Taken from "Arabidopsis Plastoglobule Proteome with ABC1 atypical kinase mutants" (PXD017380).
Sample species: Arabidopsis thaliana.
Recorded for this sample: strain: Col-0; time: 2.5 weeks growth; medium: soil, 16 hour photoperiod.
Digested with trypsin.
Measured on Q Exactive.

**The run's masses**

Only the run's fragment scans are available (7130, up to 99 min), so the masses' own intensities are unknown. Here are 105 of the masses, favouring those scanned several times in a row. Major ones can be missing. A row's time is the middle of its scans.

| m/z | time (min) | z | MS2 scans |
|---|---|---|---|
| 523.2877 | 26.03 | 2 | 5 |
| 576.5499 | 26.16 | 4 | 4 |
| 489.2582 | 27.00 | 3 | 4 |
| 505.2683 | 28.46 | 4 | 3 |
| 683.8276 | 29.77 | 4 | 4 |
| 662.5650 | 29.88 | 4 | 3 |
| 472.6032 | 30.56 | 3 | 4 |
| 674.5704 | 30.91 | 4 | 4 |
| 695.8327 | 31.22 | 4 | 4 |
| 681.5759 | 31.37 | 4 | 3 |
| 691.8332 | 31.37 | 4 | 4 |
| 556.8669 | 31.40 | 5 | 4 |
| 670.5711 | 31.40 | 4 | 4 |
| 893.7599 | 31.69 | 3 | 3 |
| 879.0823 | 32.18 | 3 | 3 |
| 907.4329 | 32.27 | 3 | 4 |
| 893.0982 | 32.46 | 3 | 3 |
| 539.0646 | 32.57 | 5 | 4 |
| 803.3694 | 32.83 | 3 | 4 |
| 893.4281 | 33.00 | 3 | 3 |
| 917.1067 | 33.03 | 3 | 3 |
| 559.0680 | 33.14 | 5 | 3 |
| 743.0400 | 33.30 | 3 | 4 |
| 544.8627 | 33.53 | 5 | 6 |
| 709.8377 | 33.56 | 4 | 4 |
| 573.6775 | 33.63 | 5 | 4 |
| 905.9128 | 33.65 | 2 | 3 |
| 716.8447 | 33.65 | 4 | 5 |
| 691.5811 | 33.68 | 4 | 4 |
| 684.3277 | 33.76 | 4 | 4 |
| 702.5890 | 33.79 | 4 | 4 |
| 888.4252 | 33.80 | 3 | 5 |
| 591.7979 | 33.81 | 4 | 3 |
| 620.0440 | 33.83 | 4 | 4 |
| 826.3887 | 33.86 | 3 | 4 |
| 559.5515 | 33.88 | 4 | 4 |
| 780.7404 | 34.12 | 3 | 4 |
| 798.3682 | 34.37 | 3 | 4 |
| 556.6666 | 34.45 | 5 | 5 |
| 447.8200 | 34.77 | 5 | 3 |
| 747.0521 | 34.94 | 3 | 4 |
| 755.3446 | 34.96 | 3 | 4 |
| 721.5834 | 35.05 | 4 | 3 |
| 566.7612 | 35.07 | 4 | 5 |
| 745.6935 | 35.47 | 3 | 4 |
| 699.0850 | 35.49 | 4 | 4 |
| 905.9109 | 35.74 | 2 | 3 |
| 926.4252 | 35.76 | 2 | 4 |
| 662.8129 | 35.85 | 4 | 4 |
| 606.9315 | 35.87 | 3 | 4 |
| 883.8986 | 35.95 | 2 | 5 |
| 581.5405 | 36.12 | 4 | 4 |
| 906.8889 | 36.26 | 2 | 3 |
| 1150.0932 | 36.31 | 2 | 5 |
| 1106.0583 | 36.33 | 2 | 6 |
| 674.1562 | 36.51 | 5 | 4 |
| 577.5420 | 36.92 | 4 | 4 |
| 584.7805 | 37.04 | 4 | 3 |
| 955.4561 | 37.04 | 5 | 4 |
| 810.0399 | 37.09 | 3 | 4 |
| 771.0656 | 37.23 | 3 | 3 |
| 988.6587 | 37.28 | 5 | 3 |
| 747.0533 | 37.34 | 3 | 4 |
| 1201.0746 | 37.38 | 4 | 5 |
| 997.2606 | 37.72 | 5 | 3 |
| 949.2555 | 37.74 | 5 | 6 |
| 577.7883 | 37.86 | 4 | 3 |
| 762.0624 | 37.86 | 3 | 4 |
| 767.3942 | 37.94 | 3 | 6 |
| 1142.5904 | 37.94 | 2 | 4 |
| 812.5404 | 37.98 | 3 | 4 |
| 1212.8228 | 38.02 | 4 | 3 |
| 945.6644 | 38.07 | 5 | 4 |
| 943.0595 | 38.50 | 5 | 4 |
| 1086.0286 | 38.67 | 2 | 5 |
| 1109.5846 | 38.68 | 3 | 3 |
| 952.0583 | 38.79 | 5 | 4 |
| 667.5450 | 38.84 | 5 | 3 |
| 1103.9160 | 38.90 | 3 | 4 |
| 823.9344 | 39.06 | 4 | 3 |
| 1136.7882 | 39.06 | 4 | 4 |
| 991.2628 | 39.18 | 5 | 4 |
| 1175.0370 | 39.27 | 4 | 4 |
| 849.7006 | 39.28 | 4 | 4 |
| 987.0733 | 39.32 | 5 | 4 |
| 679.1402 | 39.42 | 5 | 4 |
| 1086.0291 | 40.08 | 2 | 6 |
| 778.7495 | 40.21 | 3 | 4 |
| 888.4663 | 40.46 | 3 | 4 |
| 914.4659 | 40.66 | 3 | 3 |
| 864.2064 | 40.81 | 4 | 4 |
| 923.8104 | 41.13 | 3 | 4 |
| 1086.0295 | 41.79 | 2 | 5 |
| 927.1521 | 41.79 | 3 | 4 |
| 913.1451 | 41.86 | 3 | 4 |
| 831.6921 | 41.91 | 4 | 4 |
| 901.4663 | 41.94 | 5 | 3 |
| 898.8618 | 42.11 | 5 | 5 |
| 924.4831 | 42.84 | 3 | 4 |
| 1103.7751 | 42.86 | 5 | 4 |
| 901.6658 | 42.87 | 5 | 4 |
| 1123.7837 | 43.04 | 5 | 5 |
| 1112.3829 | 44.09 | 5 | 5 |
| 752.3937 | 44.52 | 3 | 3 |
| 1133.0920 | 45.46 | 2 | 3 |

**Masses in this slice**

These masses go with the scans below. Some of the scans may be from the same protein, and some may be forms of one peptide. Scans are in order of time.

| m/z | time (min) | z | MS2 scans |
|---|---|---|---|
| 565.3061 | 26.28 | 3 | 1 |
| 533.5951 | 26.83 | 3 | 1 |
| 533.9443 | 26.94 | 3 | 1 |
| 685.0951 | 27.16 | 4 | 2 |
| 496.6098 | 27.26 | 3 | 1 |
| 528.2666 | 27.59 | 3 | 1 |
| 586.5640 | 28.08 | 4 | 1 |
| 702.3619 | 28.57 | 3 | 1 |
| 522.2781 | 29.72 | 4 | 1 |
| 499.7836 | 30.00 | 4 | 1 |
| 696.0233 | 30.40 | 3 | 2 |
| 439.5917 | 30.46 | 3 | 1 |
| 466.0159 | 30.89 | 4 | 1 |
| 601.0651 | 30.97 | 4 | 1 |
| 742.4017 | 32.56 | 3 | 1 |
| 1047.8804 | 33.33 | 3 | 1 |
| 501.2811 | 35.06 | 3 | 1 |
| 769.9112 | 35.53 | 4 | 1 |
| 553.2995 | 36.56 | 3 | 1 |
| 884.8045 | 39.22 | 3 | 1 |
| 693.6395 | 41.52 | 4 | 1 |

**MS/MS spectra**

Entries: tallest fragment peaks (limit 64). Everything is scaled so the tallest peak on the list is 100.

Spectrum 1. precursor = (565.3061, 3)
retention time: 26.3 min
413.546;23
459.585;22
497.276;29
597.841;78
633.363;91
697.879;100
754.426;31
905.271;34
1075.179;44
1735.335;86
Matched peaks: {"597.841": "y10²⁺", "633.363": "y11²⁺ +A", "697.879": "y12²⁺ +E", "754.426": "y13²⁺ +L"}
Top hit: EGLEASERVHIAQVR 0.90
Source protein: TSK-associating protein 1 (TSA1, F4ICX9)

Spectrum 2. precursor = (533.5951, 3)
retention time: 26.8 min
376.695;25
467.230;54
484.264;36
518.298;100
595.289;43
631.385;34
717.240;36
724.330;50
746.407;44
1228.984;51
Matched peaks: {"518.298": "y5", "631.385": "y6 +I", "746.407": "y7 +D", "467.230": "b4", "595.289": "b5 +Q", "724.330": "b6 +E"}
Top hit: HSLEQEEDIGNISK 0.90
Source protein: Similarity to heat shock protein (Q9FND5)

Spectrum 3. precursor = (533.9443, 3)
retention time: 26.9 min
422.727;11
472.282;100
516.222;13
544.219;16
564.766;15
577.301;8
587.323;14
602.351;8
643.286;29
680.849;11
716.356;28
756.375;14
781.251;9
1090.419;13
Matched peaks: {"472.282": "y4", "587.323": "y5 +D", "716.356": "y6 +E", "422.727": "y7²⁺ +K", "602.351": "y10²⁺ +FVL", "544.219": "b5", "643.286": "b6 +V", "756.375": "b7 +L", "564.766": "b10²⁺ +KED", "516.222": "a5"}
Top hit: SGDHFVLKEDPSIR 0.99
Source protein: Leucine--tRNA ligase, chloroplastic/mitochondrial (EMB2369, Q9XEA0)

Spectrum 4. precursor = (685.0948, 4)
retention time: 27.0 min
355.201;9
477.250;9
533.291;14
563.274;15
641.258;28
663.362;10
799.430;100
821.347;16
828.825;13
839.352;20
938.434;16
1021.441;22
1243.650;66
Matched peaks: {"563.274": "y5", "1243.650": "y11", "799.430": "y14²⁺ +PEK", "533.291": "y14³⁺", "641.258": "b6", "839.352": "b8 +PT", "938.434": "b9 +V", "821.347": "b8-H2O", "1021.441": "b10-H2O", "355.201": "int(PEK)"}
Top hit: [+42.0106]-ASDSHTPTVTTPEKPLENKVSEEAK 0.90
Source protein: Neurofilament protein-like protein (At3g05900, F4J9K9)

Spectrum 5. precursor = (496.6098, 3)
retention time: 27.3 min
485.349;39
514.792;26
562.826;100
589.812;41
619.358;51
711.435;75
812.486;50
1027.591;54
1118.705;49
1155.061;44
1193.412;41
Matched peaks: {"485.349": "y4", "711.435": "y6 +PE", "812.486": "y7 +T", "1027.591": "y9 +SQ", "562.826": "y10²⁺ +P", "619.358": "y11²⁺ +L"}
Top hit: SYLPSQTPEPLKK 0.99
Source protein: Lipoxygenase 2, chloroplastic (LOX2, P38418)

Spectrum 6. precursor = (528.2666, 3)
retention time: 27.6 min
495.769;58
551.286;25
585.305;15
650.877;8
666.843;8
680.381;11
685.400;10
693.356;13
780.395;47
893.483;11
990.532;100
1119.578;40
Matched peaks: {"693.356": "y6", "780.395": "y7 +S", "893.483": "y8 +L", "990.532": "y9 +P", "495.769": "y9²⁺", "1119.578": "y10 +E", "666.843": "y12²⁺ +NV", "551.286": "y10-H2O²⁺"}
Top hit: SYNVEPLSSEAMKK 0.90
Source protein: Probable protein phosphatase 2C 62 (At4g33500, Q93V88)

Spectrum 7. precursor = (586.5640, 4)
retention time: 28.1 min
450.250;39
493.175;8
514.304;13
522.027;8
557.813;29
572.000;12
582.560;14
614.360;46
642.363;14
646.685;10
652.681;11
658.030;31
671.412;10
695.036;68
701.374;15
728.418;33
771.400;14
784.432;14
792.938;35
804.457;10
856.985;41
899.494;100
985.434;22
Matched peaks: {"899.494": "y7", "450.250": "y7²⁺", "514.304": "y8²⁺ +K", "557.813": "y9²⁺ +S", "614.360": "y10²⁺ +L", "728.418": "y12²⁺ +DL", "792.938": "y13²⁺ +E", "856.985": "y14²⁺ +K", "658.030": "y16³⁺ +MQ", "771.400": "b13²⁺", "784.432": "y6-H2O", "985.434": "b8-H2O"}
Top hit: EIEMQKEDLLSKPEQIREK 0.99
Source protein: Polyprotein of EF-Ts, chloroplastic (PETs, Q9SZD6)

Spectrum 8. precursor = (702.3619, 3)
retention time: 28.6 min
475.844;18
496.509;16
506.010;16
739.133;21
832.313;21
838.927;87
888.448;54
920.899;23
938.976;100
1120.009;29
Matched peaks: {"838.927": "y14²⁺", "888.448": "y15²⁺ +V", "938.976": "y16²⁺ +T"}
Top hit: EVTVDTEREADITEKIEK 0.60
Source protein: Similarity to heat shock protein (Q9FND5), if the peptide is right

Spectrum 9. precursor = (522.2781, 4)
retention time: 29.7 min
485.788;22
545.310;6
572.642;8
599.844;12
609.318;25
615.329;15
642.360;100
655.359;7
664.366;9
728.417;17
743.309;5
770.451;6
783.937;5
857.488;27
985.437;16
Compared with scan 7, this peptide measures about 257.14 Da lighter. Moved by the same mass, divided by the ion's charge: that scan's y7 to 642.360 (y5 here), y10²⁺ to 485.788 (y8²⁺ here), y12²⁺ to 599.844 (y10²⁺ here), y13²⁺ to 664.366 (y11²⁺ here), y14²⁺ to 728.417 (y12²⁺ here).
Matched peaks: {"545.310": "y4", "642.360": "y5 +P", "770.451": "y6 +K", "857.488": "y7 +S", "485.788": "y8²⁺ +L", "599.844": "y10²⁺ +DL", "664.366": "y11²⁺ +E", "728.417": "y12²⁺ +K", "615.329": "y15³⁺ +EMQ", "655.359": "y11-H2O²⁺", "783.937": "y13-NH3²⁺", "985.437": "b8-H2O"}
Top hit: EIEMQKEDLLSKPEQIR 0.99
Source protein: Polyprotein of EF-Ts, chloroplastic (PETs, Q9SZD6)

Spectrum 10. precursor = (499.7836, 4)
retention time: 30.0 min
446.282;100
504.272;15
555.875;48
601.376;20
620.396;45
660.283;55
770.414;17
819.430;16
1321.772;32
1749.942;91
Matched peaks: {"555.875": "y10²⁺", "620.396": "y11²⁺ +E", "446.282": "y12³⁺ +P", "660.283": "b5", "819.430": "b14²⁺"}
Top hit: M[+15.9949]FHLDPESKRPALVLVK 0.90
Source protein: Protein disulfide isomerase-like 1-4 (PDIL1-4, Q9FF55)

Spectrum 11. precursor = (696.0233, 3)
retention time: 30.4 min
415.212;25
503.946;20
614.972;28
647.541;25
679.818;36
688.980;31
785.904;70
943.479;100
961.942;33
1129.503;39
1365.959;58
Matched peaks: {"1129.503": "y10", "679.818": "y12²⁺ +TK", "785.904": "y14²⁺ +VI", "943.479": "y17²⁺ +DSL"}
Top hit: SIDSLVITKMDGTTNEHPK 0.60
Source protein: Protein disulfide isomerase-like 1-4 (PDIL1-4, Q9FF55), if the peptide is right

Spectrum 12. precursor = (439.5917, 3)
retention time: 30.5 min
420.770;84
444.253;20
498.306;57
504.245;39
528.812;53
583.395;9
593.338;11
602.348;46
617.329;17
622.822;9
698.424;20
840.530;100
Matched peaks: {"840.530": "y7", "420.770": "y7²⁺", "528.812": "y9²⁺ +SE", "602.348": "y10²⁺ +F", "593.338": "y10-H2O²⁺", "498.306": "int(RLVE)"}
Top hit: LFSEPVRLVEK 0.90
Source protein: Presequence protease 1, chloroplastic/mitochondrial (PREP1, Q9LJL3)

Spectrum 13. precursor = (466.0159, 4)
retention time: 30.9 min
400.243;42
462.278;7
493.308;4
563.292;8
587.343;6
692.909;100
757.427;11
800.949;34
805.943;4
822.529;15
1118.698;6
Matched peaks: {"563.292": "y5", "692.909": "y12²⁺", "462.278": "y12³⁺", "757.427": "y13²⁺ +E", "800.949": "y14²⁺ +S"}
Top hit: LFSEPVRLVEKYPAGR 0.90
Source protein: Presequence protease 1, chloroplastic/mitochondrial (PREP1, Q9LJL3)

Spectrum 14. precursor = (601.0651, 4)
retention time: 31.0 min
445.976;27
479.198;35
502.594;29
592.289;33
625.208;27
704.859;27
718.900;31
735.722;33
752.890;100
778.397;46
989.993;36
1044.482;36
Matched peaks: {"479.198": "y4", "592.289": "y5 +L", "778.397": "y7 +SV", "1044.482": "y9 +EH", "752.890": "y13²⁺"}
Top hit: TPPKDSTGIPHILEHSVLC[+57.0215]GSR 0.60
Source protein: Presequence protease 1, chloroplastic/mitochondrial (PREP1, Q9LJL3) (or a close relative), if the peptide is right

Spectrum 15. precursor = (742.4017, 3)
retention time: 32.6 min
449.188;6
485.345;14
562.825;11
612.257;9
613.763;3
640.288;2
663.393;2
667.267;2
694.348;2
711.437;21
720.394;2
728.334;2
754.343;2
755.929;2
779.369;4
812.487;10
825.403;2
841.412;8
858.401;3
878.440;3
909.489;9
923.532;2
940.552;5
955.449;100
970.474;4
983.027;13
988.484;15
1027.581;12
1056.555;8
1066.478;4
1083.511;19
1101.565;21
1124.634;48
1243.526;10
Compared with scan 5, the neutral mass is about 737.38 Da heavier. Shared peaks include that scan's y4, y6, y7, y9 and y10²⁺.
Matched peaks: {"485.345": "y4", "711.437": "y6 +PE", "812.487": "y7 +T", "940.552": "y8 +Q", "1027.581": "y9 +S", "1124.634": "y10 +P", "562.825": "y10²⁺", "909.489": "y16²⁺", "983.027": "y17²⁺ +F", "1056.555": "y18²⁺ +F", "825.403": "b7", "988.484": "b8 +Y", "1101.565": "b9 +L", "923.532": "y8-NH3", "970.474": "b8-H2O"}
Top hit: IFFSDKSYLPSQTPEPLKK 0.99
Source protein: Lipoxygenase 2, chloroplastic (LOX2, P38418)

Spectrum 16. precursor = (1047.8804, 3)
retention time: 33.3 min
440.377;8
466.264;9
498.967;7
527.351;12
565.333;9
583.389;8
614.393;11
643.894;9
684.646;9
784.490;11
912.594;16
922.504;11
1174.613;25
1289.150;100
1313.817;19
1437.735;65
Matched peaks: {"527.351": "y5", "614.393": "y6 +S", "784.490": "y8 +GI", "912.594": "y9 +K", "922.504": "y19²⁺", "1289.150": "y26²⁺", "466.264": "b5", "565.333": "b6 +V"}
Top hit: TPAPVVTEASSEESGNTATAESIKGISPALVK 0.60
Source protein: Polyprotein of EF-Ts, chloroplastic (PETs, Q9SZD6), if the peptide is right

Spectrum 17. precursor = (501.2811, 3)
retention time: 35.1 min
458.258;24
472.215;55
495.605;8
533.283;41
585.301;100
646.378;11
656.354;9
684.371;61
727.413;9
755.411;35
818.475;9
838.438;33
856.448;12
Matched peaks: {"533.283": "y5", "646.378": "y6 +L", "818.475": "y8 +AT", "472.215": "b4", "585.301": "b5 +L", "684.371": "b6 +V", "755.411": "b7 +A", "856.448": "b8 +T", "838.438": "b8-H2O", "727.413": "a7", "495.605": "p-NH3³⁺", "458.258": "int(LSEK)"}
Top hit: AREDLVATLSEKLG 0.90
Source protein: Alanine--tRNA ligase, chloroplastic/mitochondrial (EMB86, Q9FFC7)

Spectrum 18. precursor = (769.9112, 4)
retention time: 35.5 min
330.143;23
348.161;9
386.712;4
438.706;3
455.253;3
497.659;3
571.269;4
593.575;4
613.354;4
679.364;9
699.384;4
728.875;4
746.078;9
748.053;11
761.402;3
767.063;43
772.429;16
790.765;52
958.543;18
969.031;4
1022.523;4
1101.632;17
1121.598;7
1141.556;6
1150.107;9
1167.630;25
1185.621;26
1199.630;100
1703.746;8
Matched peaks: {"679.364": "y6", "455.253": "b6", "1101.632": "b11", "969.031": "b19²⁺", "1121.598": "b22²⁺ +TGM[+15.9949]", "748.053": "b22³⁺", "1150.107": "b23²⁺ +G", "767.063": "b23³⁺", "1199.630": "b24²⁺ +V", "1141.556": "b23-NH3²⁺"}
Top hit: AGAGVVKYELLKPTSEHGVTGM[+15.9949]GVPYSISI 0.60
Source protein: Lipoxygenase 2, chloroplastic (LOX2, P38418), if the peptide is right

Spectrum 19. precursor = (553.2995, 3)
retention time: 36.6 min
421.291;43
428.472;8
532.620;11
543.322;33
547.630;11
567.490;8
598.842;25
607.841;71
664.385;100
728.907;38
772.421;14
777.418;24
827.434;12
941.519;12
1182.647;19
Matched peaks: {"421.291": "y7²⁺", "543.322": "y9²⁺ +ED", "607.841": "y10²⁺ +E", "664.385": "y11²⁺ +L", "728.907": "y12²⁺ +E", "772.421": "y13²⁺ +S", "598.842": "y10-H2O²⁺", "547.630": "p-NH3³⁺"}
Top hit: NSELEEDLRIALQK 0.90
Source protein: WIT1/2 N-terminal helical bundle domain-containing protein (AXX17_At2g28560, A0A178VW20)

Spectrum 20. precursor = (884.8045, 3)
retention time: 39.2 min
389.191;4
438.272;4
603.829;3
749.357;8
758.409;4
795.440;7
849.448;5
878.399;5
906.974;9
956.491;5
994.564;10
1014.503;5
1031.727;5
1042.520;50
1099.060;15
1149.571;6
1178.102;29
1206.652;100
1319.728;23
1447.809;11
Matched peaks: {"795.440": "y7", "994.564": "y9 +AK", "1206.652": "y11 +PD", "603.829": "y11²⁺", "1319.728": "y12 +L", "1447.809": "y13 +Q", "849.448": "y15²⁺ +SY", "906.974": "y16²⁺ +D", "956.491": "y17²⁺ +V", "1042.520": "y19²⁺ +GD", "1099.060": "y20²⁺ +I", "1149.571": "y21²⁺ +T", "1178.102": "y22²⁺ +G", "438.272": "b5-H2O"}
Top hit: AIIGTIGDVDSYQLPDAKGYSSLLR 0.99
Source protein: Presequence protease 1, chloroplastic/mitochondrial (PREP1, Q9LJL3)

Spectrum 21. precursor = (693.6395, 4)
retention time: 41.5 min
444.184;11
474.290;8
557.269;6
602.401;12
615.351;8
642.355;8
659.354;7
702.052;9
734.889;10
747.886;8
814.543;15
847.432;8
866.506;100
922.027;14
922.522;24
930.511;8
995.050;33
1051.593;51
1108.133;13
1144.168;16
Matched peaks: {"474.290": "y4", "814.543": "y7 +LVK", "866.506": "y15²⁺", "930.511": "y16²⁺ +Q", "995.050": "y17²⁺ +E", "1051.593": "y18²⁺ +L", "1108.133": "y19²⁺ +L", "557.269": "b5", "922.027": "y16-NH3²⁺", "444.184": "int(GEWA)", "922.522": "y16-NH3²⁺+i"}
Top hit: LGEWALLEQPYIKDDSVLVKDLVK 0.90
Source protein: Polyprotein of EF-Ts, chloroplastic (PETs, Q9SZD6)

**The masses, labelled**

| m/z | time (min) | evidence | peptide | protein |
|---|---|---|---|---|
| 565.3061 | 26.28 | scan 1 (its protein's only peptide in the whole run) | EGLEASERVHIAQVR | TSA1 (rests on one peptide) |
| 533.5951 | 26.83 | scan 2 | HSLEQEEDIGNISK | Similarity to heat shock protein (Q9FND5) |
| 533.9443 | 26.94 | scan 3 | SGDHFVLKEDPSIR | EMB2369 |
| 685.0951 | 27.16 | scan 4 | [+42.0106]-ASDSHTPTVTTPEKPLENKVSEEAK | Neurofilament protein-like protein (F4J9K9) |
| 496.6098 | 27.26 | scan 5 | SYLPSQTPEPLKK | LOX2 |
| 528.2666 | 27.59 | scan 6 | SYNVEPLSSEAMKK | At4g33500 |
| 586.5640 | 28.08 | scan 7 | EIEMQKEDLLSKPEQIREK | PETs |
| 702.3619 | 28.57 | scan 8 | EVTVDTEREADITEKIEK (uncertain) | Similarity to heat shock protein (Q9FND5), if the peptide is right |
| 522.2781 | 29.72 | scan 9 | EIEMQKEDLLSKPEQIR | PETs |
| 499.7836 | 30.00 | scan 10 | M[+15.9949]FHLDPESKRPALVLVK | PDIL1-4 |
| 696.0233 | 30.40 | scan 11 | SIDSLVITKMDGTTNEHPK (uncertain) | PDIL1-4, if the peptide is right |
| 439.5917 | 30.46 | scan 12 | LFSEPVRLVEK | PREP1 |
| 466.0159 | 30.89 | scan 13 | LFSEPVRLVEKYPAGR | PREP1 |
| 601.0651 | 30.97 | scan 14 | TPPKDSTGIPHILEHSVLC[+57.0215]GSR (uncertain) | PREP1 (or a close relative), if the peptide is right |
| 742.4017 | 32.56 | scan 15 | IFFSDKSYLPSQTPEPLKK | LOX2 |
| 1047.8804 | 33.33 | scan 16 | TPAPVVTEASSEESGNTATAESIKGISPALVK (uncertain) | PETs, if the peptide is right |
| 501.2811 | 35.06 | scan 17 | AREDLVATLSEKLG | EMB86 |
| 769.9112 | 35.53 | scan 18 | AGAGVVKYELLKPTSEHGVTGM[+15.9949]GVPYSISI (uncertain) | LOX2, if the peptide is right |
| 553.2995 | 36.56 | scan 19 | NSELEEDLRIALQK | WIT1/2 N-terminal helical bundle domain-containing protein (A0A178VW20) |
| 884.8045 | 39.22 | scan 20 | AIIGTIGDVDSYQLPDAKGYSSLLR | PREP1 |
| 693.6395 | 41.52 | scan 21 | LGEWALLEQPYIKDDSVLVKDLVK | PETs |

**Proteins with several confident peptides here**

- Scans 5 and 15: 2 peptides of Lipoxygenase 2, chloroplastic (LOX2, P38418). These scans cover residues 196-214 of its 896 residues. Scan 18 may belong here too.
- Scans 7, 9 and 21: 3 peptides of Polyprotein of EF-Ts, chloroplastic (PETs, Q9SZD6). These scans cover residues 640-658 and 906-929 of its 953 residues. Scan 16 may belong here too.
- Scans 12, 13 and 20: 3 peptides of Presequence protease 1, chloroplastic/mitochondrial (PREP1, Q9LJL3). These scans cover residues 360-375 and 989-1013 of its 1080 residues. Scan 14 may belong here too.